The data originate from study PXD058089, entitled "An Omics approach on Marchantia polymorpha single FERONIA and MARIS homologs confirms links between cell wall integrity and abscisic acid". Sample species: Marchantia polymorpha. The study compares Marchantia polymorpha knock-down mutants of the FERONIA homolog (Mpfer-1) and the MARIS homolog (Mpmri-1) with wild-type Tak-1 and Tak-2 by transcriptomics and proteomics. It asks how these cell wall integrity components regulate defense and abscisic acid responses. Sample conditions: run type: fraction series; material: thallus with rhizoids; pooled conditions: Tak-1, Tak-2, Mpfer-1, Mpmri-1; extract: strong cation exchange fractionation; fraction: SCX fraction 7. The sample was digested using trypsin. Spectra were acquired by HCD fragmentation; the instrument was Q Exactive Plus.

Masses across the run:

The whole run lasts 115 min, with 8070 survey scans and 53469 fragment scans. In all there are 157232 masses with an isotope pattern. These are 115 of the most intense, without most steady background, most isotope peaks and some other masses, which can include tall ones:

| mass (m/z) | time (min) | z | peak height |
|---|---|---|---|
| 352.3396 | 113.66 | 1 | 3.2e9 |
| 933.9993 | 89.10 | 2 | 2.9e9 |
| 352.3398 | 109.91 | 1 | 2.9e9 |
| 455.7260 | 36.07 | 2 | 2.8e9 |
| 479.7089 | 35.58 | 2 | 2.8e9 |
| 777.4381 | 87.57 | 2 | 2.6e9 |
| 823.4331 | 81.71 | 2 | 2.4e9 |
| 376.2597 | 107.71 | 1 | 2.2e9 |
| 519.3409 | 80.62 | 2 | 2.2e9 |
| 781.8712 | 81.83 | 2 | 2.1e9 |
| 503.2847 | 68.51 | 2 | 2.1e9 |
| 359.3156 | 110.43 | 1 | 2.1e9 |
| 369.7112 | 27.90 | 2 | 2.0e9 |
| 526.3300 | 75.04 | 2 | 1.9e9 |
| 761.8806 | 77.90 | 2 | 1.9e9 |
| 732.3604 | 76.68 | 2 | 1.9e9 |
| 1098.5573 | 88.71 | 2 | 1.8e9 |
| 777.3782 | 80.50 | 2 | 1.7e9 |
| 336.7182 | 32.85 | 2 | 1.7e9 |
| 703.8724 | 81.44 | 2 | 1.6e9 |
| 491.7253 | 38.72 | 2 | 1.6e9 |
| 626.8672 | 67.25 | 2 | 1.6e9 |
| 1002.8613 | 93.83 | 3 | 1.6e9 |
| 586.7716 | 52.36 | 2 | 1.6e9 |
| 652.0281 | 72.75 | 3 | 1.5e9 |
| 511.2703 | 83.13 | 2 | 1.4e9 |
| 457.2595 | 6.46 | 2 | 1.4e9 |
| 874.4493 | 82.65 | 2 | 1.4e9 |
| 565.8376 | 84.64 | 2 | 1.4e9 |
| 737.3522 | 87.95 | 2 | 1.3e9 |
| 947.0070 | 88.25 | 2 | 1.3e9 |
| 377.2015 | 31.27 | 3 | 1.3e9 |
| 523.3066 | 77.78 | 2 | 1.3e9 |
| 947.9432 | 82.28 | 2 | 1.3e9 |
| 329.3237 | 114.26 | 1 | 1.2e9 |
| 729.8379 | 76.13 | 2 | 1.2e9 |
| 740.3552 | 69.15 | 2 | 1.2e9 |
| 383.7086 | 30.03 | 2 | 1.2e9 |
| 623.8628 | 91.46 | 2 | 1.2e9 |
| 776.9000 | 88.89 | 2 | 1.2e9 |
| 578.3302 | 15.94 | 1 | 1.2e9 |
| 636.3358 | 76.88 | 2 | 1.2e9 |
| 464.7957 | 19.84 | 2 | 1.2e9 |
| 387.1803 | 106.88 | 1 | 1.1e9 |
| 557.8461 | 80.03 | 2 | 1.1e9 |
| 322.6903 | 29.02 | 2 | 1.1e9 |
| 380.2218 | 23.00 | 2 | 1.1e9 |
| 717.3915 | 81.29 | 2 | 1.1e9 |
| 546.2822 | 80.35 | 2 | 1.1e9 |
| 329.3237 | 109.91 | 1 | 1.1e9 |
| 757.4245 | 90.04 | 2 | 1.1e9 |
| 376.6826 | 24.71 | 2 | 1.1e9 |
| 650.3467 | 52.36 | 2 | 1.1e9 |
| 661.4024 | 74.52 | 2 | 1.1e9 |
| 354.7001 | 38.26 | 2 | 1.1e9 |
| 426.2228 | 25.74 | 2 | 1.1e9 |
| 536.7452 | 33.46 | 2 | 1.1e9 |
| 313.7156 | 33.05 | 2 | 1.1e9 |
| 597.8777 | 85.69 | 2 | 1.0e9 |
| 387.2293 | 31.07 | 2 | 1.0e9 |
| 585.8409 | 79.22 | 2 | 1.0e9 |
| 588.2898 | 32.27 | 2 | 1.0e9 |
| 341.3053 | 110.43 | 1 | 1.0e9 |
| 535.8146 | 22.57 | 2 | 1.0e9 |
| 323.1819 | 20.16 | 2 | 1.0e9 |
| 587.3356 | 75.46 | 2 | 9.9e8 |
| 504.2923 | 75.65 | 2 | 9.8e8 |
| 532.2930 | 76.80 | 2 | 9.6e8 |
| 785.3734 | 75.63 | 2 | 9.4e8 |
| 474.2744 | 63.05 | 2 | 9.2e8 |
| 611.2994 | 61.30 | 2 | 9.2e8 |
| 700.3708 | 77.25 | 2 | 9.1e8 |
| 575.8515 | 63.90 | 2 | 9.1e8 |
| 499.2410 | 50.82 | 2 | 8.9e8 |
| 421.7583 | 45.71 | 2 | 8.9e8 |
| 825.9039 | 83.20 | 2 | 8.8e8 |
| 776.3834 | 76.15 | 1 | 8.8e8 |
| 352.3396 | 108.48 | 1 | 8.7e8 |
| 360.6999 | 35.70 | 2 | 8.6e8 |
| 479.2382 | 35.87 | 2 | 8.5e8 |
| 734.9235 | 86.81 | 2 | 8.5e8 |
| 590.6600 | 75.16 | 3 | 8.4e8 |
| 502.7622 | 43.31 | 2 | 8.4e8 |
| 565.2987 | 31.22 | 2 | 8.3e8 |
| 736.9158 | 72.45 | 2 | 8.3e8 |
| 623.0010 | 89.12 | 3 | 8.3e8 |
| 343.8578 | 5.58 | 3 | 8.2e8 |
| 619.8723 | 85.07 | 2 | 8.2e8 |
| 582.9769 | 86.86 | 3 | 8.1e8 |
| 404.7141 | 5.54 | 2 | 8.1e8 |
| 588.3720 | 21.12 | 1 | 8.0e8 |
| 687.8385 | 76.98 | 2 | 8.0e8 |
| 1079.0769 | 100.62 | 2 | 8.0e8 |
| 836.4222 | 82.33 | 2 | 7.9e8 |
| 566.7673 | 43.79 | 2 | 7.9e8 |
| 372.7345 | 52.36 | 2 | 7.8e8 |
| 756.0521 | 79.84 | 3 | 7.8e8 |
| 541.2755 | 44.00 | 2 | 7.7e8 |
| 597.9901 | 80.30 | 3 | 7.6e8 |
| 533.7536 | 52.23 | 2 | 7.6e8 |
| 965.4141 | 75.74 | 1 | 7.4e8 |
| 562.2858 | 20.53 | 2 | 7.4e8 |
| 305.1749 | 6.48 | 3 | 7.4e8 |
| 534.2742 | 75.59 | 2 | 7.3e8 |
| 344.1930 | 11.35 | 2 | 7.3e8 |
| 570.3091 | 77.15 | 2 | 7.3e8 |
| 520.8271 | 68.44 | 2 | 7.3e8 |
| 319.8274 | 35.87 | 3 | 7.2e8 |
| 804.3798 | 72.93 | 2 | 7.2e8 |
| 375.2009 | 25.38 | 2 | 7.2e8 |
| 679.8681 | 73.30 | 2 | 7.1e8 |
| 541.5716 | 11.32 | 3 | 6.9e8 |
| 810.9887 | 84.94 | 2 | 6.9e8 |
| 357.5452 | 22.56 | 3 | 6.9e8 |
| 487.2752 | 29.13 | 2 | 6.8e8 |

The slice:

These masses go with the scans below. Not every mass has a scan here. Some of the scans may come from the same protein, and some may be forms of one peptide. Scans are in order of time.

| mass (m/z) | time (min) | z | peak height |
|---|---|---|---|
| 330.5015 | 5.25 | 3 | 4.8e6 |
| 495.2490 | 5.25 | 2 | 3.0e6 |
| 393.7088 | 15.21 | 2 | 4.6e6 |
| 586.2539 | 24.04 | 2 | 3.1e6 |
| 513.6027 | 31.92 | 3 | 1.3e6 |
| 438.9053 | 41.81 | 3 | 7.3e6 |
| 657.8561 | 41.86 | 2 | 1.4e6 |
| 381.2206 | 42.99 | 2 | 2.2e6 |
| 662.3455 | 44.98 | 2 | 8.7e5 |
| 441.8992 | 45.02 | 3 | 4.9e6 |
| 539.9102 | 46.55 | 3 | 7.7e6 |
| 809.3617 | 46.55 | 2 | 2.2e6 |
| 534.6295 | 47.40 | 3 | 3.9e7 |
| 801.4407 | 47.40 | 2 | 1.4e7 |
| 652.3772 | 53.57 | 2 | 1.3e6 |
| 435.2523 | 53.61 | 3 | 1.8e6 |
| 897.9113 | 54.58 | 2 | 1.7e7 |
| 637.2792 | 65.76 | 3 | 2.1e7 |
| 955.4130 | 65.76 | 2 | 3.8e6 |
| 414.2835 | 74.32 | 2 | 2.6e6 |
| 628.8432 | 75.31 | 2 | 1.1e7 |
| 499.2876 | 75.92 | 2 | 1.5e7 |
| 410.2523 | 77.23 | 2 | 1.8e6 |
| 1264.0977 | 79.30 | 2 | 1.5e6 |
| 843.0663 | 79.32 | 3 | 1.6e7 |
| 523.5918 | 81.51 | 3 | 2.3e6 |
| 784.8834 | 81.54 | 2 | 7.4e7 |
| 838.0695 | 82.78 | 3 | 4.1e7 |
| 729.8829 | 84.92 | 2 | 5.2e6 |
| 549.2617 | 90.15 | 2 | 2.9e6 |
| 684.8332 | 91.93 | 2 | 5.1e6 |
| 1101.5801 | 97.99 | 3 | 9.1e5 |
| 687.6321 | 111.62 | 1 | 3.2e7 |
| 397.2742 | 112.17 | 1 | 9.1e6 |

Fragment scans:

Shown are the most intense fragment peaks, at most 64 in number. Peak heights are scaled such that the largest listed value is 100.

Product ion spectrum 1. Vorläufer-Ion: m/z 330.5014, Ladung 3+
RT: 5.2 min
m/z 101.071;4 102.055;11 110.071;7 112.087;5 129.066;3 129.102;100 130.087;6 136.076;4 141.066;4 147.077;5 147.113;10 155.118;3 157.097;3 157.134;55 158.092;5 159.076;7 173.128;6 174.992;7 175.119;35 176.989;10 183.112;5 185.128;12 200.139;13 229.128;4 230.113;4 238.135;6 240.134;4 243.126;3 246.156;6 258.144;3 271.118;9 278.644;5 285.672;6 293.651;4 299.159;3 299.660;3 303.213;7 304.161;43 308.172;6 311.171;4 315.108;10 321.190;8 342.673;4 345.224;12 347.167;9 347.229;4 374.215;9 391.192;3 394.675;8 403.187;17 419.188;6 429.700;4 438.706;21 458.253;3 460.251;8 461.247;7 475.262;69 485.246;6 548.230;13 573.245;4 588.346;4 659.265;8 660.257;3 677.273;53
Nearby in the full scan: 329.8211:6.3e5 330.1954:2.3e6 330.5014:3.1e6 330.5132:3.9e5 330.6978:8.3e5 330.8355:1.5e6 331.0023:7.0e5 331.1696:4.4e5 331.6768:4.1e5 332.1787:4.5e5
What it could be:
- LAKEEDER: firm
Source protein: Uncharacterized protein (AXG93_2294s1060, A0A176WG70)
Labelled peaks:
E immonium: 102.06
R-NH3 immonium: 112.09
a2: 157.13
y1-NH3: 158.09
y1: 175.12
b2: 185.13
y2: 304.16
y6-NH3++: 394.68
y6++: 403.19
y3: 419.19
y7-H2O++: 429.70
y7++: 438.71
y4: 548.23
y5-H2O: 659.27
y5: 677.27

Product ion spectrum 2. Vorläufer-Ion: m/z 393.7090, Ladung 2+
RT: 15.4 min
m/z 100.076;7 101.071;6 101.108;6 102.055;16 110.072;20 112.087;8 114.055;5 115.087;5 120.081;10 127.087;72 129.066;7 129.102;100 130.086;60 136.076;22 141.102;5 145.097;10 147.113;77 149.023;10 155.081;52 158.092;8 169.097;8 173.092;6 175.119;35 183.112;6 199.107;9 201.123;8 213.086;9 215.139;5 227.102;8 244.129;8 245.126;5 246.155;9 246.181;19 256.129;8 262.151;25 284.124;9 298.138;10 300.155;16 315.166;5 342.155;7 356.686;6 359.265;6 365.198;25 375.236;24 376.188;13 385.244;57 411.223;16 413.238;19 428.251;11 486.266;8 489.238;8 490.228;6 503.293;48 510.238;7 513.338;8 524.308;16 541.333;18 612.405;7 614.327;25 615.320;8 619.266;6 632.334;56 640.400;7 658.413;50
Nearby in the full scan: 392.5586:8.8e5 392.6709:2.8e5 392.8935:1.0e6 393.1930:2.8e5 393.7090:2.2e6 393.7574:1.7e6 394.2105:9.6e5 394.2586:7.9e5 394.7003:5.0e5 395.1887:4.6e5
What it could be:
- GPEQLSR: good
Source protein: 2-oxoglutarate dehydrogenase, mitochondrial (AXG93_4188s1010, A0A176WDE6)
Labelled peaks:
Q immonium: 101.07
E immonium: 102.06
R-NH3 immonium: 112.09
a2: 127.09
b2: 155.08
y1-NH3: 158.09
y1: 175.12
y2-NH3: 245.13
a3: 256.13
y2: 262.15
b3: 284.12
y6-NH3++: 356.69
y6++: 365.20
y3: 375.24
y4-NH3: 486.27
y4: 503.29
y5-H2O: 614.33
y5: 632.33
Likely co-fragmented peptide: KGEILVK [z=2] - y1 147.11, y2 246.18, b3 315.17, y3 359.27, b4 428.25, b5 541.33, b6 640.40, y6 658.41

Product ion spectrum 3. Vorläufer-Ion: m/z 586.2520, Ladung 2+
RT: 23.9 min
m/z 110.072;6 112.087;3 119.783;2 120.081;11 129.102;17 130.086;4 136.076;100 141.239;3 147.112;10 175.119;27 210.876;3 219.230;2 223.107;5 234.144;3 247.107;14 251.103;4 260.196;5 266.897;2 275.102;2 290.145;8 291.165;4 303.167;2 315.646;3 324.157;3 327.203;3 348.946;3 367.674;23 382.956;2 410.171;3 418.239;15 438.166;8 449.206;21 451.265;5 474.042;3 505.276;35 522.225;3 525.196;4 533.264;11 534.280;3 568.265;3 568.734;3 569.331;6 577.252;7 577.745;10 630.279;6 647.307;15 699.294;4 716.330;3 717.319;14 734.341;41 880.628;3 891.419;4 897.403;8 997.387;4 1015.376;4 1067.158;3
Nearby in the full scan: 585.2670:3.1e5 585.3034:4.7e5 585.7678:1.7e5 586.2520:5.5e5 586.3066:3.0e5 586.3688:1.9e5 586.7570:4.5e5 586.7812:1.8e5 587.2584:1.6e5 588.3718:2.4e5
What it could be:
- [Gln->pyro-Glu]-QYYSNDKDR: firm
Source protein: 2-oxoglutarate dehydrogenase, mitochondrial (AXG93_4188s1010, A0A176WDE6)
Labelled peaks:
R-NH3 immonium: 112.09
Y immonium: 136.08
y1: 175.12
internal YS-CO: 223.11
a2: 247.11
internal YS: 251.10
b2: 275.10
y2: 290.15
y5-NH3++: 315.65
y5++: 324.16
y6++: 367.67
a3: 410.17
y3: 418.24
b3: 438.17
y7++: 449.21
y8-NH3++: 522.23
b4: 525.20
y4: 533.26
parent-H2O++: 577.25
parent-NH3++: 577.75
y5-NH3: 630.28
y5: 647.31
y6-H2O: 716.33
y6-NH3: 717.32
y6: 734.34
y7: 897.40
b8: 997.39

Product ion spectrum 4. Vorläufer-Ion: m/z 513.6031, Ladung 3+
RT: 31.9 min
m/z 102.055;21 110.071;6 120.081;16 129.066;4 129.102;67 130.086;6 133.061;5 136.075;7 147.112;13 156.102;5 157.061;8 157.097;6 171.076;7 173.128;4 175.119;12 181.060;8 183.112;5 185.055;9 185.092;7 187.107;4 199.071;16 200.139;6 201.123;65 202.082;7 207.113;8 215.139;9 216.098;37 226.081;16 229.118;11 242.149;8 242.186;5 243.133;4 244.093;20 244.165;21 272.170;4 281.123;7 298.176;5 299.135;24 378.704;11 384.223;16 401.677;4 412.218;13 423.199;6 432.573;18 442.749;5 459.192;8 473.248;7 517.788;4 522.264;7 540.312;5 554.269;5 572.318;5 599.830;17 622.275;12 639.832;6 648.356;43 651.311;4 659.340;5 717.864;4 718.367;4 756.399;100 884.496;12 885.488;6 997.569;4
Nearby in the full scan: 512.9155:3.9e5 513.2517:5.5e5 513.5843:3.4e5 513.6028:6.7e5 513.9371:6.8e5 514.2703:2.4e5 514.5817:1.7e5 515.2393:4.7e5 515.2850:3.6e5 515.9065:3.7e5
What it could be:
- NEPSNLKPSVNSPR: firm
Source protein: SAC3/GANP/THP3 conserved domain-containing protein (AXG93_131s1390, A0A176W063)
Labelled peaks:
E immonium: 102.06
y1: 175.12
a2: 216.10
b2-H2O: 226.08
b2: 244.09
y2: 272.17
internal PSN-H2O: 281.12
internal PSN: 299.14
y7++: 378.70
internal PSNL: 412.22
y12+++: 432.57
y8++: 442.75
y4: 473.25
internal PSNLK: 540.31
y5: 572.32
y11++: 599.83
y12-NH3++: 639.83
y12++: 648.36
y6: 659.34
y7: 756.40
y8: 884.50
y9: 997.57

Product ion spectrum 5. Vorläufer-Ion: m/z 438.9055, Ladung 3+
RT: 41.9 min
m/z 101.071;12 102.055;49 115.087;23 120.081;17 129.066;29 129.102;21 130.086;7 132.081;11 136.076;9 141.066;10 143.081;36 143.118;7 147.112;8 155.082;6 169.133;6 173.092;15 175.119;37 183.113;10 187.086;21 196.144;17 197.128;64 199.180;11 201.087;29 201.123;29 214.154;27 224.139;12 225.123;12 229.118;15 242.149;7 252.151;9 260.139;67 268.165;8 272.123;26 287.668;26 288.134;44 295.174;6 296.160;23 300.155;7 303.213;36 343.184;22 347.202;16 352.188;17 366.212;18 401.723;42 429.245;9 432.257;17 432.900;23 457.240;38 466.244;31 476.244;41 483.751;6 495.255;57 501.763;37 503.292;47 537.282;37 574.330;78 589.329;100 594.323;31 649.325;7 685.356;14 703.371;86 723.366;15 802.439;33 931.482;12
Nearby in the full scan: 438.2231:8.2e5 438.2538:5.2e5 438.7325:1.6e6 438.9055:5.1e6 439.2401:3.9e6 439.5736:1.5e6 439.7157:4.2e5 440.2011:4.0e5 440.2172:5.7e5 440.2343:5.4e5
What it could be:
- QLAAEVEAAEKR: firm
Source protein: Serine/threonine-protein kinase BSK1-like TPR repeats domain-containing protein (MARPO_0028s0042, A0A2R6X9G3)
Labelled peaks:
a1: 101.07
E immonium: 102.06
internal AA-CO: 115.09
internal AA: 143.08
internal AE-CO: 173.09
y1: 175.12
internal AE: 201.09
internal EV-CO: 201.12
a2: 214.15
b2-H2O: 224.14
b2-NH3: 225.12
internal EV: 229.12
b2: 242.15
y4++: 252.15
internal AAE: 272.12
y5++: 287.67
b3-H2O: 295.17
b3-NH3: 296.16
internal AEV: 300.16
y2: 303.21
y6-H2O++: 343.18
y6++: 352.19
b4-H2O: 366.21
y7++: 401.72
y3: 432.26
parent-H2O+++: 432.90
y8-H2O++: 457.24
y8++: 466.24
b5-H2O: 495.26
y9++: 501.76
y4: 503.29
y10++: 537.28
y5: 574.33
b6-H2O: 594.32
y6-H2O: 685.36
y6: 703.37
b7-H2O: 723.37
y7: 802.44
y8: 931.48

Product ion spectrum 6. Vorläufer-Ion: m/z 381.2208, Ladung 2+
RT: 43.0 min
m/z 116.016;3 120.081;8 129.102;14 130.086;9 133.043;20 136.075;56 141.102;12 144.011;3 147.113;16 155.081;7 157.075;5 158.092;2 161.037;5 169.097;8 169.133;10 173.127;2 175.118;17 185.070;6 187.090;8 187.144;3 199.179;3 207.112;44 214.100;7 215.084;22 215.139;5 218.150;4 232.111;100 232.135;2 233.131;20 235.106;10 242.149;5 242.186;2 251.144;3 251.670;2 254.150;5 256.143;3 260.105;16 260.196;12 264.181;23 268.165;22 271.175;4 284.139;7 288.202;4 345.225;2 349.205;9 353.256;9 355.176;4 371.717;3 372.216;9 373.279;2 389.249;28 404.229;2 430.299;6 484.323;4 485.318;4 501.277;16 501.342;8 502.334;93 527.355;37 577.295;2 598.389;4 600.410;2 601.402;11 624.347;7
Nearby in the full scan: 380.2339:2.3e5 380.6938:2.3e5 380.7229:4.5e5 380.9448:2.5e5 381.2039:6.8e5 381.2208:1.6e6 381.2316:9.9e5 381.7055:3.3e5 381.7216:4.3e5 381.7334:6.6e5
What it could be:
- MGALTLR: good
Source protein: Uncharacterized protein (Mp_6g07050, A0AAF6BPD6)
Labelled peaks:
y1-NH3: 158.09
y1: 175.12
a3: 232.11
internal GAL: 242.15
y4++: 251.67
b3: 260.11
y2-NH3: 271.18
y2: 288.20
b4-H2O: 355.18
parent-H2O++: 372.22
y3: 389.25
y4-H2O: 484.32
y4: 502.33
Likely co-fragmented peptide: YAPGLLK [z=2] - y1 147.11, b2 235.11, y2 260.20, y3 373.28, y4 430.30, y5 527.36, y6 598.39

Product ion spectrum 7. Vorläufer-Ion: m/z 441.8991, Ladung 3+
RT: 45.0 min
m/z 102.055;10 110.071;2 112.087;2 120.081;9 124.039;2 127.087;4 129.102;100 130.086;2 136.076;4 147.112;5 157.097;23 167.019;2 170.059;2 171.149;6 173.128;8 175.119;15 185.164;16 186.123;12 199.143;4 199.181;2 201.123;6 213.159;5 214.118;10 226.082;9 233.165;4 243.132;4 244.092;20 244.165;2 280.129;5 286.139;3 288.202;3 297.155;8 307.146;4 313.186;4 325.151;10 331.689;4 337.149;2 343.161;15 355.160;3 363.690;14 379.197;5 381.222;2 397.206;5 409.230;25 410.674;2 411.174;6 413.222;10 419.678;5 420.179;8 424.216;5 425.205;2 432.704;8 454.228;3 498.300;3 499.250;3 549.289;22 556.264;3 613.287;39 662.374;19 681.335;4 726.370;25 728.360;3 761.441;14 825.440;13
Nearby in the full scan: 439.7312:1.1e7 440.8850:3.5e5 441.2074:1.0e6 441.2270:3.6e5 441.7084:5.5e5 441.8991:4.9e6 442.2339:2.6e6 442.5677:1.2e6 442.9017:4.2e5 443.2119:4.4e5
What it could be:
- GVENVVIGM[Oxidation]PHR: firm
Source protein: 2-oxoglutarate dehydrogenase, mitochondrial (AXG93_4188s1010, A0A176WDE6)
Labelled peaks:
E immonium: 102.06
H immonium: 110.07
R-NH3 immonium: 112.09
a2: 129.10
b2: 157.10
internal VV-CO: 171.15
y1: 175.12
internal VI-CO: 185.16
internal NV-CO: 186.12
internal VV: 199.14
internal VI: 213.16
internal NV: 214.12
internal EN-H2O: 226.08
internal EN: 244.09
b3: 286.14
y5++: 307.15
internal NVV: 313.19
internal VEN-H2O: 325.15
y6-CH4SO++: 331.69
internal VEN: 343.16
y6++: 363.69
y7-CH4SO++: 381.22
y3: 409.23
y7++: 413.22
b5: 499.25
y5-CH4SO: 549.29
y4: 556.26
y5: 613.29
y6-CH4SO: 662.37
y6: 726.37
y7-CH4SO: 761.44
y7: 825.44

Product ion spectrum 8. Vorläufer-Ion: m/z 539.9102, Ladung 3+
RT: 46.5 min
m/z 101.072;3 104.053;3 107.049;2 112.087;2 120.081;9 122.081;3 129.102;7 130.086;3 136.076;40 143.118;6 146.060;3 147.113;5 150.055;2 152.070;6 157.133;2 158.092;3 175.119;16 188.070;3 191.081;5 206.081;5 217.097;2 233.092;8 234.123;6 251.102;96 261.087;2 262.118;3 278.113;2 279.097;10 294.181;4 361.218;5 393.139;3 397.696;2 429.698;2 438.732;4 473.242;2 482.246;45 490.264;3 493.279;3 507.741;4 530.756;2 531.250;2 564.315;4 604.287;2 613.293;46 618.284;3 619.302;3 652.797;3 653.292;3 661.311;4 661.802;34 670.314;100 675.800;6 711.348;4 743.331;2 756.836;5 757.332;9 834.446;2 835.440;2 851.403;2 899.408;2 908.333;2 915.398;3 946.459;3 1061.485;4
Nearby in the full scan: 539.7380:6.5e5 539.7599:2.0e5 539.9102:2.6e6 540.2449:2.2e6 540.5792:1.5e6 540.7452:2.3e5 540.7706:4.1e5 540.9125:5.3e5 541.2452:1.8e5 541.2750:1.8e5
What it could be:
- DYNFDSTREESVR: firm
Source protein: 2-oxoglutarate dehydrogenase, mitochondrial (AXG93_4188s1010, A0A176WDE6)
Labelled peaks:
R-NH3 immonium: 112.09
F immonium: 120.08
Y immonium: 136.08
y1-NH3: 158.09
y1: 175.12
internal NF-CO: 234.12
a2: 251.10
b2-H2O: 261.09
internal NF: 262.12
internal YN: 278.11
b2: 279.10
y3: 361.22
b3: 393.14
y7++: 438.73
y8++: 482.25
y4: 490.26
y9-H2O++: 530.76
y9-NH3++: 531.25
y10-H2O++: 604.29
y10++: 613.29
y5: 619.30
y11-H2O++: 661.31
y11-NH3++: 661.80
y11++: 670.31
y12-NH3++: 743.33
y8-NH3: 946.46
y9-NH3: 1061.49

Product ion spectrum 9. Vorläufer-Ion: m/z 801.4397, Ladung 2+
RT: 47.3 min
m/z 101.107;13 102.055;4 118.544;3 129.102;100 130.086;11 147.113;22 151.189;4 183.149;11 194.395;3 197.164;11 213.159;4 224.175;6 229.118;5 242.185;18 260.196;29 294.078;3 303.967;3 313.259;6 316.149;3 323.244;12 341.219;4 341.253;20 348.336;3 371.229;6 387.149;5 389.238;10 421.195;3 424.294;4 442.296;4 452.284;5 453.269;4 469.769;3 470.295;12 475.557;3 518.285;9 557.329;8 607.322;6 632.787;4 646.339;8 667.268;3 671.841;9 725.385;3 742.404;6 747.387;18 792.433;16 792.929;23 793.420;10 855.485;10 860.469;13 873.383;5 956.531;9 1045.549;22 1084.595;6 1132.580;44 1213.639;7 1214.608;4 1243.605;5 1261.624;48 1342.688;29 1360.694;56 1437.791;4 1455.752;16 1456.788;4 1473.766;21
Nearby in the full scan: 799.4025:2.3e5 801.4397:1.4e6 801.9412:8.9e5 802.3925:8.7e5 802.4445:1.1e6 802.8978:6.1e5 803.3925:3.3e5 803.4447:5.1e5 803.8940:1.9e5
What it could be:
- KLVESGQLTQEEIK: firm
Source protein: 2-oxoglutarate dehydrogenase, mitochondrial (AXG93_4188s1010, A0A176WDE6)
Labelled peaks:
a1: 101.11
E immonium: 102.06
y1-H2O: 129.10
y1-NH3: 130.09
y1: 147.11
internal LV: 213.16
b2-H2O: 224.18
internal VE: 229.12
b2: 242.19
y2: 260.20
a3: 313.26
internal VES: 316.15
b3-H2O: 323.24
b3: 341.25
y3-H2O: 371.23
internal QEE: 387.15
y3: 389.24
b4-H2O: 452.28
b4-NH3: 453.27
b9-H2O++: 469.77
b4: 470.30
y4: 518.29
b5: 557.33
b11++: 607.32
y5: 646.34
b12++: 671.84
b7-NH3: 725.39
b7: 742.40
y6: 747.39
parent-H2O++: 792.43
parent-NH3++: 792.93
b8: 855.49
y7: 860.47
b9: 956.53
y9: 1045.55
b10: 1084.60
y10: 1132.58
b11: 1213.64
y11-H2O: 1243.61
y11: 1261.62
b12: 1342.69
y12: 1360.69
b13: 1455.75
y13: 1473.77

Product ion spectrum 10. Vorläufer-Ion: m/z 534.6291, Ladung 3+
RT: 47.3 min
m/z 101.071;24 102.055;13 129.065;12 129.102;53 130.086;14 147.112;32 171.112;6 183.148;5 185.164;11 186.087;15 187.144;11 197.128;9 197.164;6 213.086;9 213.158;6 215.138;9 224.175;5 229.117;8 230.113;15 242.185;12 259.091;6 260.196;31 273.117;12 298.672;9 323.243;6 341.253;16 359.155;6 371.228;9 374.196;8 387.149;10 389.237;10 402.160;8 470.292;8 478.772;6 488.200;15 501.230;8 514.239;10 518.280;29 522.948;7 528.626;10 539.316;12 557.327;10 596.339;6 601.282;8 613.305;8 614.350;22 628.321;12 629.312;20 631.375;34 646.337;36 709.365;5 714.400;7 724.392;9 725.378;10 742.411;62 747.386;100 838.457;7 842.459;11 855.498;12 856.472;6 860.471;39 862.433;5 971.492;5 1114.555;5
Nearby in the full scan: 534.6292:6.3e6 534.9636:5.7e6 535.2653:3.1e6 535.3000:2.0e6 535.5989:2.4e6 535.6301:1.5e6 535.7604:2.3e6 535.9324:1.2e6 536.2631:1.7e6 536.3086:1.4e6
Same neutral mass as scan 9, at another charge and at about the same time. Recurring here: scan 9's b8, y1, y2, y3, y4, y5, y6 and y7.
What it could be:
- KLVESGQLTQEEIK: firm
Source protein: 2-oxoglutarate dehydrogenase, mitochondrial (AXG93_4188s1010, A0A176WDE6)
Labelled peaks:
Q immonium: 101.07
E immonium: 102.06
y1-H2O: 129.10
y1-NH3: 130.09
y1: 147.11
internal LV-CO: 185.16
internal GQ: 186.09
internal LT-CO: 187.14
internal LT-H2O: 197.13
internal LV: 213.16
internal LT: 215.14
b2-H2O: 224.18
internal VE: 229.12
internal TQ: 230.11
b2: 242.19
internal EE: 259.09
y2: 260.20
internal SGQ: 273.12
b6-H2O++: 298.67
b3-H2O: 323.24
b3: 341.25
internal TQE: 359.16
y3-H2O: 371.23
y6++: 374.20
internal QEE: 387.15
y3: 389.24
internal ESGQ: 402.16
b4: 470.29
b9++: 478.77
internal TQEE: 488.20
y4: 518.28
parent-H2O+++: 528.63
b5-H2O: 539.32
b5: 557.33
b6-H2O: 596.34
b6: 614.35
y5-H2O: 628.32
y5-NH3: 629.31
y5: 646.34
b7-H2O: 724.39
b7-NH3: 725.38
b7: 742.41
y6: 747.39
b8-NH3: 838.46
y7-H2O: 842.46
b8: 855.50
y7: 860.47
y8-NH3: 971.49

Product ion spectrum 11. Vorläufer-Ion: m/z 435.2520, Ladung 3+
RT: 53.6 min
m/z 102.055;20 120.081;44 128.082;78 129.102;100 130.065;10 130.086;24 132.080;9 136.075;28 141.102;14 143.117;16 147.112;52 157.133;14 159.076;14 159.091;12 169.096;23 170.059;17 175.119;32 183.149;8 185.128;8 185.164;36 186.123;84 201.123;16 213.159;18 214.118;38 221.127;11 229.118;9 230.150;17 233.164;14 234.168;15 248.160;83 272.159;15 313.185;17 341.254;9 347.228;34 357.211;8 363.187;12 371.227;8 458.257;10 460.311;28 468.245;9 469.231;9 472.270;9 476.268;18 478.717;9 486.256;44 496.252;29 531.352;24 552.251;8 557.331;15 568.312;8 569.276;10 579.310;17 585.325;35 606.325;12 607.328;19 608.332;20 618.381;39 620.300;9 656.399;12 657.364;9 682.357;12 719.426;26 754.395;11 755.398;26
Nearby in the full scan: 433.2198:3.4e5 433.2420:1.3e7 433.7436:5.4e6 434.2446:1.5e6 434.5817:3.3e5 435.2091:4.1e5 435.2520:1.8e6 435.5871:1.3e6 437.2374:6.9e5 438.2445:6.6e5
What it could be:
- KLDEVTSALVTK: firm
Source protein: Floricaula/leafy-like transcription factor (Mp_1g02860, A0AAF6AKV8)
Labelled peaks:
E immonium: 102.06
y1-H2O: 129.10
y1-NH3: 130.09
y1: 147.11
y2-H2O: 230.15
y2: 248.16
internal SAL: 272.16
y3: 347.23
b3: 357.21
internal SALV: 371.23
a4: 458.26
y4: 460.31
b4-H2O: 468.25
b4-NH3: 469.23
b4: 486.26
y5: 531.35
a5: 557.33
b5: 585.33
y6: 618.38
y7: 719.43
b7-H2O: 755.40

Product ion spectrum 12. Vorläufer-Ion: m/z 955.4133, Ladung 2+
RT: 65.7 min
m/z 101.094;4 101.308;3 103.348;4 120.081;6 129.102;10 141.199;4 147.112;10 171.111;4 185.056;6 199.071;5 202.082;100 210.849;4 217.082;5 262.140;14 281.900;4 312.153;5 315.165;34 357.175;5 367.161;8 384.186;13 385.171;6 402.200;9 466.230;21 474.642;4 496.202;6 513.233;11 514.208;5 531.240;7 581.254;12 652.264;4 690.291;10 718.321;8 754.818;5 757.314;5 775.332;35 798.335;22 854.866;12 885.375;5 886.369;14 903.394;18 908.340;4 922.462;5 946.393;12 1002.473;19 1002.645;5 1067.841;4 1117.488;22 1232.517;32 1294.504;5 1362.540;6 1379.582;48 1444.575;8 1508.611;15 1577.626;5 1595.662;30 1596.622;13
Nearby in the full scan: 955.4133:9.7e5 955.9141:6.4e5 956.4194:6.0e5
What it could be:
- SNLSEFDDVQGHDGFDK: firm
Source protein: 2-oxoglutarate dehydrogenase, mitochondrial (AXG93_4188s1010, A0A176WDE6)
Labelled peaks:
F immonium: 120.08
y1-H2O: 129.10
y1: 147.11
b2-NH3: 185.06
internal SE-H2O: 199.07
b2: 202.08
internal SE: 217.08
y2: 262.14
b3: 315.17
b4-H2O: 384.19
b4-NH3: 385.17
b4: 402.20
y4: 466.23
b5-H2O: 513.23
b5-NH3: 514.21
b5: 531.24
y5: 581.25
y12++: 690.29
y6: 718.32
y13++: 754.82
y7-H2O: 757.31
y7: 775.33
y14++: 798.34
y15++: 854.87
y8-H2O: 885.38
y8-NH3: 886.37
y8: 903.39
parent-H2O++: 946.39
y9: 1002.47
y10: 1117.49
y11: 1232.52
y12-NH3: 1362.54
y12: 1379.58
b13: 1444.58
y13: 1508.61
y14-H2O: 1577.63
y14: 1595.66

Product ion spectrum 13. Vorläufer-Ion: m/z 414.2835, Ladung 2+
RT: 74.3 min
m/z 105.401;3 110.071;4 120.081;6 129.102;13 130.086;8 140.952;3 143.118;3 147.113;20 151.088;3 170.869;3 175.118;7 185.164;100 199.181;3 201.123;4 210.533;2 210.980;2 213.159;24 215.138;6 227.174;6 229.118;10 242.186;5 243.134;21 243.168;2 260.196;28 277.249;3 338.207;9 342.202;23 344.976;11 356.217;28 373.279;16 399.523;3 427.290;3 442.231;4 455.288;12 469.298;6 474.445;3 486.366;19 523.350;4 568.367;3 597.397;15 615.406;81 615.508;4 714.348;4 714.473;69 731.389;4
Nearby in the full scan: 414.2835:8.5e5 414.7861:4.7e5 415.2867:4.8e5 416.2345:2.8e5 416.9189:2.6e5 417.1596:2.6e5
What it could be:
- IVELLIK: fair
- IVELLLK: speculative
Leucine and isoleucine cannot be told apart here.
Source protein: Serine/threonine-protein kinase BSK1-like TPR repeats domain-containing protein (MARPO_0028s0042, A0A2R6X9G3)
Labelled peaks for the leading candidate:
y1-H2O: 129.10
y1-NH3: 130.09
y1: 147.11
a2: 185.16
internal LL-CO: 199.18
internal VE-CO: 201.12
b2: 213.16
internal EL-CO: 215.14
internal LL: 227.17
internal VE: 229.12
y2-H2O: 242.19
internal EL: 243.13
y2-NH3: 243.17
y2: 260.20
internal ELL-H2O: 338.21
b3: 342.20
internal ELL: 356.22
y3: 373.28
a4: 427.29
b4: 455.29
internal ELLI: 469.30
y4: 486.37
b5: 568.37
y5-H2O: 597.40
y5: 615.41
y6: 714.47

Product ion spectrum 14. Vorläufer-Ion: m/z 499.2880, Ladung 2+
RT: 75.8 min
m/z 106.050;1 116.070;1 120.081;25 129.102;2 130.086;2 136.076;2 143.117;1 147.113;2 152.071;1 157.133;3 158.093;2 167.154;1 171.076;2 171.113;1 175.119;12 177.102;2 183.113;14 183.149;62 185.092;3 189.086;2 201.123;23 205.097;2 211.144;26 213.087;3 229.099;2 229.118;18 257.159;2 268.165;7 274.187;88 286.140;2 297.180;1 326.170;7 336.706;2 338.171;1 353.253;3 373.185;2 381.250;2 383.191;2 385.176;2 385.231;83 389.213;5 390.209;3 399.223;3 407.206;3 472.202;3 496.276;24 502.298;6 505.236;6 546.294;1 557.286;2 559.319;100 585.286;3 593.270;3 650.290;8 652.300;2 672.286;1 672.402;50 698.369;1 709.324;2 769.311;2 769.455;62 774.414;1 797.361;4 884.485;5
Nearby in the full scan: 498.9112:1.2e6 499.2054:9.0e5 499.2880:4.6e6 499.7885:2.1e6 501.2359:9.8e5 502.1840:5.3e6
What it could be:
- LDPLGLDVR: firm
Source protein: 2-oxoglutarate dehydrogenase, mitochondrial (AXG93_4188s1010, A0A176WDE6)
Labelled peaks:
internal LG-CO: 143.12
y1-NH3: 158.09
internal LG: 171.11
y1: 175.12
internal PL-CO: 183.15
internal DP-CO: 185.09
a2: 201.12
internal PL: 211.14
internal DP: 213.09
b2: 229.12
y2-NH3: 257.16
internal PLG: 268.17
y2: 274.19
internal GLD: 286.14
b3: 326.17
y6++: 336.71
internal PLGL: 381.25
internal DPLG: 383.19
y7++: 385.23
y3: 389.21
internal LGLD: 399.22
b5: 496.28
y4: 502.30
y5: 559.32
y6: 672.40
y7: 769.46
y8: 884.49

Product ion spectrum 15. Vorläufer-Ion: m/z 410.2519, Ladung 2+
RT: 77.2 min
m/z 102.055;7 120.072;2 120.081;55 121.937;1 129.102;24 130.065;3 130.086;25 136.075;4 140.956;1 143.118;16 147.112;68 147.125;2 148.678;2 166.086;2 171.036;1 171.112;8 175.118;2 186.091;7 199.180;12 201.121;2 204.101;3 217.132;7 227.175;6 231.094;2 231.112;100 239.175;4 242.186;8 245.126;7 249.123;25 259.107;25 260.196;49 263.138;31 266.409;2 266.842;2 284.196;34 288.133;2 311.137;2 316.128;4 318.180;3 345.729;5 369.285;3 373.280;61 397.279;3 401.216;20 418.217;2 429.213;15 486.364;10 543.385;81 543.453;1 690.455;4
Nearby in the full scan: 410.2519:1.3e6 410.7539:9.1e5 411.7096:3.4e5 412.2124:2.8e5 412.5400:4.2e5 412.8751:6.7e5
What it could be:
- EFGLLLK: firm
Source protein: Protein kinase domain-containing protein (AXG93_2121s1100, A0A176WBB7)
Labelled peaks:
a1: 102.06
F immonium: 120.08
y1-H2O: 129.10
y1-NH3: 130.09
internal GL-CO: 143.12
y1: 147.11
internal GL: 171.11
internal LL-CO: 199.18
internal LL: 227.18
y2-H2O: 242.19
a2: 249.12
b2-H2O: 259.11
y2: 260.20
internal GLL: 284.20
b3-H2O: 316.13
internal FGL: 318.18
y6++: 345.73
y3: 373.28
internal GLLL: 397.28
b4-H2O: 429.21
y4: 486.36
y5: 543.39
y6: 690.46

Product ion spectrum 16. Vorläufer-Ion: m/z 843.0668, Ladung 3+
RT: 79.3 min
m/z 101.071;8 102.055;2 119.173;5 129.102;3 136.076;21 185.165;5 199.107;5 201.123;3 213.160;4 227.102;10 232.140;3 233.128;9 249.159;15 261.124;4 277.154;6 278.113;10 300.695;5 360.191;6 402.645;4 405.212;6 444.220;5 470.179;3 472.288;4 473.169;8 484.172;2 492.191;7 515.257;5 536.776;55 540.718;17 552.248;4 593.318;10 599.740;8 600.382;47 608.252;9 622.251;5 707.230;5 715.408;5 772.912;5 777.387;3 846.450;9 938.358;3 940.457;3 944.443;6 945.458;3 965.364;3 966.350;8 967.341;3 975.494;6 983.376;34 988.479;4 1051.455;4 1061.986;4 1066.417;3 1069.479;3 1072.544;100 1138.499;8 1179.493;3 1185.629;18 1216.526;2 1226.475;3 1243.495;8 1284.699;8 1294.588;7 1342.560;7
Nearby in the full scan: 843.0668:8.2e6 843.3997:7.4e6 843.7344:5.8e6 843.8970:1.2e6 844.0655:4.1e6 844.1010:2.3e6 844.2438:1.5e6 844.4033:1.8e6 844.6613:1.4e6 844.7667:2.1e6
What it could be:
- YLQM[Oxidation]SDDNPYVIPEMDPSLRK: firm
Source protein: 2-oxoglutarate dehydrogenase, mitochondrial (AXG93_4188s1010, A0A176WDE6)
Labelled peaks:
Q immonium: 101.07
E immonium: 102.06
y1-H2O: 129.10
Y immonium: 136.08
internal VI-CO: 185.17
internal PE-CO: 199.11
internal SL: 201.12
internal VI: 213.16
internal PE: 227.10
internal PY-CO: 233.13
a2: 249.16
internal PY: 261.12
b2: 277.15
y5++: 300.70
internal PYV: 360.19
b3: 405.21
internal PEMD: 473.17
y9++: 536.78
b4: 552.25
y10++: 593.32
y5: 600.38
b5-NH3: 622.25
y6: 715.41
y13++: 772.91
y7: 846.45
b8-H2O: 965.36
b8-NH3: 966.35
y8: 975.49
b8: 983.38
y17++: 988.48
y18++: 1061.99
y9: 1072.54
b10-CH4SO: 1179.49
y10: 1185.63
b10-NH3: 1226.48
b10: 1243.50
y11: 1284.70
b11: 1342.56

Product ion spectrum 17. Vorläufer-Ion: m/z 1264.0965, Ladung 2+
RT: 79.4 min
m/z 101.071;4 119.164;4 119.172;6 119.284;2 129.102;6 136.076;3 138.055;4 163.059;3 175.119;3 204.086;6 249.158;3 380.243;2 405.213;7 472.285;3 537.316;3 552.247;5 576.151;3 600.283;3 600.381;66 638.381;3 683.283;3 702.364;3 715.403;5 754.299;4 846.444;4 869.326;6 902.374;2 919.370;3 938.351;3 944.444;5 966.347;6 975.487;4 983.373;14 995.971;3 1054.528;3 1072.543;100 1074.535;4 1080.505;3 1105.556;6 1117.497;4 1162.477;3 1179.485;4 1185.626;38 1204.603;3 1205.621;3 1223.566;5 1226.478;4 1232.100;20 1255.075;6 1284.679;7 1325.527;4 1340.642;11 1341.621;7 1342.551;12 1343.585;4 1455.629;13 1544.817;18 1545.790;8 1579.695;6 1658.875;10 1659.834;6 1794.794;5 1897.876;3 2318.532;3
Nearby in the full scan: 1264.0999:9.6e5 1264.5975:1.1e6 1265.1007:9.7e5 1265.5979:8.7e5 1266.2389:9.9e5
The same neutral mass as scan 16, in a different charge state and at about the same time. Shared peaks include scan 16's b11, y5, y6, y7, y8, y9, y10 and y11.
What it could be:
- YLQM[Oxidation]SDDNPYVIPEMDPSLRK: firm
Source protein: 2-oxoglutarate dehydrogenase, mitochondrial (AXG93_4188s1010, A0A176WDE6)
Labelled peaks:
Q immonium: 101.07
y1-H2O: 129.10
Y immonium: 136.08
a2: 249.16
b3: 405.21
b4: 552.25
y5: 600.38
y6: 715.40
b6: 754.30
y7: 846.44
b7: 869.33
b8-CH4SO: 919.37
b8-NH3: 966.35
y8: 975.49
b8: 983.37
y9-H2O: 1054.53
y9: 1072.54
y19-NH3++: 1117.50
b10-CH4SO: 1179.49
y10: 1185.63
b10-NH3: 1226.48
parent-H2O++: 1255.08
y11: 1284.68
b11-NH3: 1325.53
b11: 1342.55
b12: 1455.63
y13: 1544.82
y14: 1658.88
b15-H2O: 1794.79

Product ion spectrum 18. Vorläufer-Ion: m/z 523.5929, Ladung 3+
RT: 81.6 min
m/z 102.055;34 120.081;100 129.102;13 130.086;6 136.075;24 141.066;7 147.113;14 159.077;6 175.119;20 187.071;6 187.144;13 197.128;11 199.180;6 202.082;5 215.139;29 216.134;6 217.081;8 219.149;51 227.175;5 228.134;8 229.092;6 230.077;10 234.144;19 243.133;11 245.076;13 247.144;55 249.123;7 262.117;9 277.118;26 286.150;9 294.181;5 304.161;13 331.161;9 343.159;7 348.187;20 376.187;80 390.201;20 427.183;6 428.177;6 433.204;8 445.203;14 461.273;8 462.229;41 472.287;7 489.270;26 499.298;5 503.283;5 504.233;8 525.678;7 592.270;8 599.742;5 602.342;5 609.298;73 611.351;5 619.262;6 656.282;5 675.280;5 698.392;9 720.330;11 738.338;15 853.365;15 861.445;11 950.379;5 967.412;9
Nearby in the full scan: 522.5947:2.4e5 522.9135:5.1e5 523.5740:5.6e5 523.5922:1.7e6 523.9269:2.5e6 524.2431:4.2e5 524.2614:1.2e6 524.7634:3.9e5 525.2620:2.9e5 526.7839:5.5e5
What it could be:
- VFEILNDEFNNSK: firm
Source protein: 2-oxoglutarate dehydrogenase, mitochondrial (AXG93_4188s1010, A0A176WDE6)
Labelled peaks:
E immonium: 102.06
F immonium: 120.08
y1-H2O: 129.10
y1-NH3: 130.09
y1: 147.11
internal IL-CO: 199.18
internal NS: 202.08
internal EI-CO: 215.14
y2-H2O: 216.13
internal DE-CO: 217.08
a2: 219.15
internal IL: 227.18
internal LN: 228.13
internal NN: 229.09
internal ND: 230.08
y2: 234.14
internal EI: 243.13
internal DE: 245.08
b2: 247.14
internal FE-CO: 249.12
internal FN: 262.12
internal FE: 277.12
y3-NH3: 331.16
internal LND: 343.16
y3: 348.19
b3: 376.19
internal FEI: 390.20
y7++: 427.18
y4-NH3: 445.20
a4: 461.27
y4: 462.23
b4: 489.27
internal FEIL: 503.28
y5-NH3: 592.27
y5: 609.30
b6-H2O: 698.39
y6-H2O: 720.33
y6: 738.34
y7: 853.37
y8-NH3: 950.38
y8: 967.41

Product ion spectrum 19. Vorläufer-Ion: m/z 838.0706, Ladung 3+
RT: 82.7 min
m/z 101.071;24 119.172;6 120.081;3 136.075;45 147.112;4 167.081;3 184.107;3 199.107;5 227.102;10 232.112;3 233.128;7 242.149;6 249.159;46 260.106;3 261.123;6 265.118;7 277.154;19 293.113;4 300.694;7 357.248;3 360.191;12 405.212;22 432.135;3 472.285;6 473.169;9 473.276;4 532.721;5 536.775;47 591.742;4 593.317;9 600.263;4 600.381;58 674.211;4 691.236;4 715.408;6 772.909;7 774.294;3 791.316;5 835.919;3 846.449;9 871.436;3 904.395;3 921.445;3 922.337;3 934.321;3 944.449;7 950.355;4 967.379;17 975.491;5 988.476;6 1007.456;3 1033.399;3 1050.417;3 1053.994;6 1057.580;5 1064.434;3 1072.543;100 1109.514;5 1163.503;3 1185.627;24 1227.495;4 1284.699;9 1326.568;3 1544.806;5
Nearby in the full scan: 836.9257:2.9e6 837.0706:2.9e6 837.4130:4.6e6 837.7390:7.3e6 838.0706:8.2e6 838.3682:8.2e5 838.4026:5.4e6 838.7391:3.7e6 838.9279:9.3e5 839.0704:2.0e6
What it could be:
- YLQMSDDNPYVIPEMDPSLRK picked at isotope +1: firm
Source protein: 2-oxoglutarate dehydrogenase, mitochondrial (AXG93_4188s1010, A0A176WDE6)
Labelled peaks:
Q immonium: 101.07
Y immonium: 136.08
y1: 147.11
internal PE-CO: 199.11
internal PE: 227.10
internal QM-CO: 232.11
internal PY-CO: 233.13
internal LQ: 242.15
a2: 249.16
internal QM: 260.11
internal PY: 261.12
b2: 277.15
y5++: 300.69
internal PYV: 360.19
b3: 405.21
internal SDDN: 432.14
internal PEMD: 473.17
internal PYVI: 473.28
y9++: 536.78
y10++: 593.32
y5: 600.38
y6: 715.41
y13++: 772.91
y7: 846.45
b8-NH3: 950.36
b8: 967.38
y8: 975.49
y17++: 988.48
y18++: 1053.99
b9: 1064.43
y9: 1072.54
y19-NH3++: 1109.51
y10: 1185.63
b10: 1227.50
y11: 1284.70
b11: 1326.57
y13: 1544.81

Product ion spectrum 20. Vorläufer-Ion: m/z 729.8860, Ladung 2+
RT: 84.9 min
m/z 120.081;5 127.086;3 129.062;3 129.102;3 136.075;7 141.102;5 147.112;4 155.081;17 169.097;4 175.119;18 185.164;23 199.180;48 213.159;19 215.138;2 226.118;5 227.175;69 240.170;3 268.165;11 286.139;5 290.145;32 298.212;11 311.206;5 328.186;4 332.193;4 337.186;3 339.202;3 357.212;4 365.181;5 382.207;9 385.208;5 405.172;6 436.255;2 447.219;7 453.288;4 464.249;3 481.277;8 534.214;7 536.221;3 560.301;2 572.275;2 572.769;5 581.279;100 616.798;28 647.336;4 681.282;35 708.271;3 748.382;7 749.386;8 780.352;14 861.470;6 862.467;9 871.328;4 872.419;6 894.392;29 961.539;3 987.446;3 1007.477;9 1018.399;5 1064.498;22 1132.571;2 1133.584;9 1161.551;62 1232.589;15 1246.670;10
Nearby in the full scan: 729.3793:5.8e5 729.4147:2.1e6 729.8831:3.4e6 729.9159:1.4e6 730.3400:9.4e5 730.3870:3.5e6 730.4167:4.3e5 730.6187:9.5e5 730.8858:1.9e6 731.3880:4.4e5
What it could be:
- LLAPGLNVFEDDR: firm
Source protein: Protein kinase domain-containing protein (AXG93_2121s1100, A0A176WBB7)
Labelled peaks:
F immonium: 120.08
internal PG-CO: 127.09
internal AP-CO: 141.10
internal PG: 155.08
internal AP: 169.10
y1: 175.12
a2: 199.18
internal APG: 226.12
b2: 227.18
internal PGL: 268.17
y2: 290.15
b3: 298.21
internal LAPG: 339.20
internal PGLN: 382.21
y3: 405.17
internal PGLNV: 481.28
y4: 534.21
y10-H2O++: 572.28
y10-NH3++: 572.77
y10++: 581.28
y11++: 616.80
y5: 681.28
y6: 780.35
y7: 894.39
y8: 1007.48
y9: 1064.50
y10: 1161.55
y11: 1232.59

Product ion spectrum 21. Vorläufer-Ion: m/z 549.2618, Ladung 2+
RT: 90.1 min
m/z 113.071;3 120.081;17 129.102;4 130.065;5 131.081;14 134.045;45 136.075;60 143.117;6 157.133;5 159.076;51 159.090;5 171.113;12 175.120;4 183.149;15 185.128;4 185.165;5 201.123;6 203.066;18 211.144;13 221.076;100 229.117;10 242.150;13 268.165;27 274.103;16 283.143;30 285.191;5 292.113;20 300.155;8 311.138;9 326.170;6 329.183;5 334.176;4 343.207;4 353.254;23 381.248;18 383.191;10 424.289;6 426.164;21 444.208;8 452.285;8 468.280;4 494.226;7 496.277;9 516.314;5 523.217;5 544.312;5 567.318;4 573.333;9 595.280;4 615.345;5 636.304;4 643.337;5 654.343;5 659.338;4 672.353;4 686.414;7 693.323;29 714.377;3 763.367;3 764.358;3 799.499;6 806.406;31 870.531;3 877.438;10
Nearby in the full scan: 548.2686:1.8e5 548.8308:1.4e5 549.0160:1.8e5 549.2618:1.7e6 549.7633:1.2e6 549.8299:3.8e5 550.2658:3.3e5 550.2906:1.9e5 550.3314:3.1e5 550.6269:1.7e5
What it could be: no confident match

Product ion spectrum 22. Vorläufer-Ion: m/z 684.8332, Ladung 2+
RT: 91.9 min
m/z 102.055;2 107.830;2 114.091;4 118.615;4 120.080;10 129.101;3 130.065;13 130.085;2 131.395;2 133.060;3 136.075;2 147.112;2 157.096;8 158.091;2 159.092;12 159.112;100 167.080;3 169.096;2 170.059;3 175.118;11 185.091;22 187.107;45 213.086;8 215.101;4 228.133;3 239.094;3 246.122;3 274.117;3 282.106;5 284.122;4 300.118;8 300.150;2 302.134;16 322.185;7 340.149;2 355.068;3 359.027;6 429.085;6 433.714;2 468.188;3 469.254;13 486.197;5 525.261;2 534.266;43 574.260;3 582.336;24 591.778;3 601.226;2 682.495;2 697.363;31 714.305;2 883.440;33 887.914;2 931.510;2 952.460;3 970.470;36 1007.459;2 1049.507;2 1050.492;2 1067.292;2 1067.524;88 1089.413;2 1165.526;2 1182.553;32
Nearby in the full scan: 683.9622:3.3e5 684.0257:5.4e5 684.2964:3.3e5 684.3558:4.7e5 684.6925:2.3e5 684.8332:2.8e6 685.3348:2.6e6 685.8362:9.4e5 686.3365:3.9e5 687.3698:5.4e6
What it could be:
- SVDPSWDLFFR: firm
Source protein: 2-oxoglutarate dehydrogenase, mitochondrial (AXG93_4188s1010, A0A176WDE6)
Labelled peaks:
F immonium: 120.08
internal PS-CO: 157.10
y1-NH3: 158.09
W immonium: 159.09
a2: 159.11
internal PS-H2O: 167.08
b2-H2O: 169.10
y1: 175.12
internal PS: 185.09
b2: 187.11
internal DP: 213.09
internal VD: 215.10
internal SW-CO: 246.12
internal SW: 274.12
internal DPS-H2O: 282.11
b3-H2O: 284.12
internal DPS: 300.12
b3: 302.13
y2: 322.19
y6-NH3++: 433.71
y3: 469.25
internal DPSW: 486.20
y8-H2O++: 525.26
y8++: 534.27
y4: 582.34
y9++: 591.78
y5: 697.36
y6: 883.44
y7-H2O: 952.46
y7: 970.47
y8-H2O: 1049.51
y8-NH3: 1050.49
y8: 1067.52
y9-NH3: 1165.53
y9: 1182.55

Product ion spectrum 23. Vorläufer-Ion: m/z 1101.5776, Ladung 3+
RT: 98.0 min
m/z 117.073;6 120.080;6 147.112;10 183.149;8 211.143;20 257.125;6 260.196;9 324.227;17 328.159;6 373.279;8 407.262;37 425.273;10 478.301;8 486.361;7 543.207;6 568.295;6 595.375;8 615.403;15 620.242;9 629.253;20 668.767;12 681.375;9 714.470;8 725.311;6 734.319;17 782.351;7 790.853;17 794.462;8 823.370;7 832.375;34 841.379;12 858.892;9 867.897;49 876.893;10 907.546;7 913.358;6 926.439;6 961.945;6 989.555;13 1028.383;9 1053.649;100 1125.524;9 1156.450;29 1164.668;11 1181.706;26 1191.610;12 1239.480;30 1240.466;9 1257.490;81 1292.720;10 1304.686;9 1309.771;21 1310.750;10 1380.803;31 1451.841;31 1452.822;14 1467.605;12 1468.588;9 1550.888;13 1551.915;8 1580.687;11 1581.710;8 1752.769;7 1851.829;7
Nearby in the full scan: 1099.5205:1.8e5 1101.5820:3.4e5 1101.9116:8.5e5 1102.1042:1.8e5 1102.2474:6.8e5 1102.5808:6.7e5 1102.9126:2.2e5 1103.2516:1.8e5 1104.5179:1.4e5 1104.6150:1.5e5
What it could be:
- HADANSSTEDGATPLLTAVAAQQPEIVELLIK: firm
Source protein: Serine/threonine-protein kinase BSK1-like TPR repeats domain-containing protein (MARPO_0028s0042, A0A2R6X9G3)
Labelled peaks:
y1: 147.11
internal PL-CO: 183.15
internal PL: 211.14
internal QQ: 257.13
y2: 260.20
internal PLL: 324.23
internal AQQ: 328.16
y3: 373.28
internal TPLL: 425.27
y4: 486.36
b11++: 543.21
internal PEIVE: 568.30
internal PLLTAV: 595.38
y5: 615.40
b13-H2O++: 620.24
b13++: 629.25
b14-H2O++: 668.77
internal PEIVEL: 681.38
y6: 714.47
b15-H2O++: 725.31
b15++: 734.32
b16-NH3++: 782.35
b16++: 790.85
b17-H2O++: 832.38
b17++: 841.38
b18-H2O++: 867.90
b18++: 876.89
b9: 913.36
b19++: 926.44
b20++: 961.95
b10: 1028.38
y9: 1053.65
b23++: 1125.52
b12: 1156.45
y10-NH3: 1164.67
y10: 1181.71
b13-H2O: 1239.48
b13-NH3: 1240.47
b13: 1257.49
y11-NH3: 1292.72
y11: 1309.77
y12: 1380.80
y13: 1451.84
b15: 1467.61
y14: 1550.89
b16: 1580.69
b18: 1752.77
b19: 1851.83

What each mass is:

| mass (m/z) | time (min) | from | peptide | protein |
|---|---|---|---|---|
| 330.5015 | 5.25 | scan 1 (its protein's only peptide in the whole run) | LAKEEDER | Uncharacterized protein (A0A176WG70) (rests on one peptide) |
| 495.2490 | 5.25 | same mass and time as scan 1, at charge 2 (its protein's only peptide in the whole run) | LAKEEDER | Uncharacterized protein (A0A176WG70) (rests on one peptide) |
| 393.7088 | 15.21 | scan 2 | GPEQLSR | 2-oxoglutarate dehydrogenase, mitochondrial (A0A176WDE6) |
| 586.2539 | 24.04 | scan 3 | [Gln->pyro-Glu]-QYYSNDKDR | 2-oxoglutarate dehydrogenase, mitochondrial (A0A176WDE6) |
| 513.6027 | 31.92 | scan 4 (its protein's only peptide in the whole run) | NEPSNLKPSVNSPR | SAC3/GANP/THP3 conserved domain-containing protein (A0A176W063) (rests on one peptide) |
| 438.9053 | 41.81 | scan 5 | QLAAEVEAAEKR | Serine/threonine-protein kinase BSK1-like TPR repeats domain-containing protein (A0A2R6X9G3) |
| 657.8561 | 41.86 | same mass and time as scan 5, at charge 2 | QLAAEVEAAEKR | Serine/threonine-protein kinase BSK1-like TPR repeats domain-containing protein (A0A2R6X9G3) |
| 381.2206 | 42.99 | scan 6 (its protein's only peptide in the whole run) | MGALTLR | Uncharacterized protein (A0AAF6BPD6) (rests on one peptide) |
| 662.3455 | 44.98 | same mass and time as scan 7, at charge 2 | GVENVVIGM[Oxidation]PHR | 2-oxoglutarate dehydrogenase, mitochondrial (A0A176WDE6) |
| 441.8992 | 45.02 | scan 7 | GVENVVIGM[Oxidation]PHR | 2-oxoglutarate dehydrogenase, mitochondrial (A0A176WDE6) |
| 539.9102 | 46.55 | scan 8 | DYNFDSTREESVR | 2-oxoglutarate dehydrogenase, mitochondrial (A0A176WDE6) |
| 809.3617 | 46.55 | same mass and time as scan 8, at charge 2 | DYNFDSTREESVR | 2-oxoglutarate dehydrogenase, mitochondrial (A0A176WDE6) |
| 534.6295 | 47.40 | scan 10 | KLVESGQLTQEEIK | 2-oxoglutarate dehydrogenase, mitochondrial (A0A176WDE6) |
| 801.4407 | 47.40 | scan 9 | KLVESGQLTQEEIK | 2-oxoglutarate dehydrogenase, mitochondrial (A0A176WDE6) |
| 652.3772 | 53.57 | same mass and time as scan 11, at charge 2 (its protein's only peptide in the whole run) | KLDEVTSALVTK | Floricaula/leafy-like transcription factor (A0AAF6AKV8) (rests on one peptide) |
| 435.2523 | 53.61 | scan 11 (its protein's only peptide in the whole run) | KLDEVTSALVTK | Floricaula/leafy-like transcription factor (A0AAF6AKV8) (rests on one peptide) |
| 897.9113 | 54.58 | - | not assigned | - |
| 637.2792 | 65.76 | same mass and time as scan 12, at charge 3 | SNLSEFDDVQGHDGFDK | 2-oxoglutarate dehydrogenase, mitochondrial (A0A176WDE6) |
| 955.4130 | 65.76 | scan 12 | SNLSEFDDVQGHDGFDK | 2-oxoglutarate dehydrogenase, mitochondrial (A0A176WDE6) |
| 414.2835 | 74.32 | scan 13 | IVELLIK (I or L uncertain) | Serine/threonine-protein kinase BSK1-like TPR repeats domain-containing protein (A0A2R6X9G3) |
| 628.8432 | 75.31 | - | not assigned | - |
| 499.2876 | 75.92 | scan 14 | LDPLGLDVR | 2-oxoglutarate dehydrogenase, mitochondrial (A0A176WDE6) |
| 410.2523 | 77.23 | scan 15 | EFGLLLK | Protein kinase domain-containing protein (A0A176WBB7) |
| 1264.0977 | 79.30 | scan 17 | YLQM[Oxidation]SDDNPYVIPEMDPSLRK | 2-oxoglutarate dehydrogenase, mitochondrial (A0A176WDE6) |
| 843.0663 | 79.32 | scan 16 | YLQM[Oxidation]SDDNPYVIPEMDPSLRK | 2-oxoglutarate dehydrogenase, mitochondrial (A0A176WDE6) |
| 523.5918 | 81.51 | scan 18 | VFEILNDEFNNSK | 2-oxoglutarate dehydrogenase, mitochondrial (A0A176WDE6) |
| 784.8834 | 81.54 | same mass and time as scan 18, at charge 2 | VFEILNDEFNNSK | 2-oxoglutarate dehydrogenase, mitochondrial (A0A176WDE6) |
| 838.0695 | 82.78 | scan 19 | YLQMSDDNPYVIPEMDPSLRK picked at isotope +1 | 2-oxoglutarate dehydrogenase, mitochondrial (A0A176WDE6) |
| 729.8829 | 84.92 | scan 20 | LLAPGLNVFEDDR | Protein kinase domain-containing protein (A0A176WBB7) |
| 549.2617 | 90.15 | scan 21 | not assigned | - |
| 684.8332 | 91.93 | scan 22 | SVDPSWDLFFR | 2-oxoglutarate dehydrogenase, mitochondrial (A0A176WDE6) |
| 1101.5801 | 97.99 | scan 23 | HADANSSTEDGATPLLTAVAAQQPEIVELLIK | Serine/threonine-protein kinase BSK1-like TPR repeats domain-containing protein (A0A2R6X9G3) |
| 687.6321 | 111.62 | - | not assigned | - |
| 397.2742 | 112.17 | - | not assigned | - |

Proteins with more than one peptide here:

- Scans 2, 3, 7, 8, 9, 10, 12, 14, 16, 17, 18, 19 and 22: 10 peptides of 2-oxoglutarate dehydrogenase, mitochondrial (AXG93_4188s1010, A0A176WDE6). These scans cover residues 107-117, 157-165, 305-316, 400-408, 551-564, 570-582, 601-607, 803-823, 873-889 and 900-912 of its 1049 residues.
- Scans 5, 13 and 23: 3 peptides of Serine/threonine-protein kinase BSK1-like TPR repeats domain-containing protein (MARPO_0028s0042, A0A2R6X9G3). These scans cover residues 182-213 and 300-311 of its 462 residues.
- Scans 15 and 20: 2 peptides of Protein kinase domain-containing protein (AXG93_2121s1100, A0A176WBB7). These scans cover residues 514-520 and 531-543 of its 556 residues.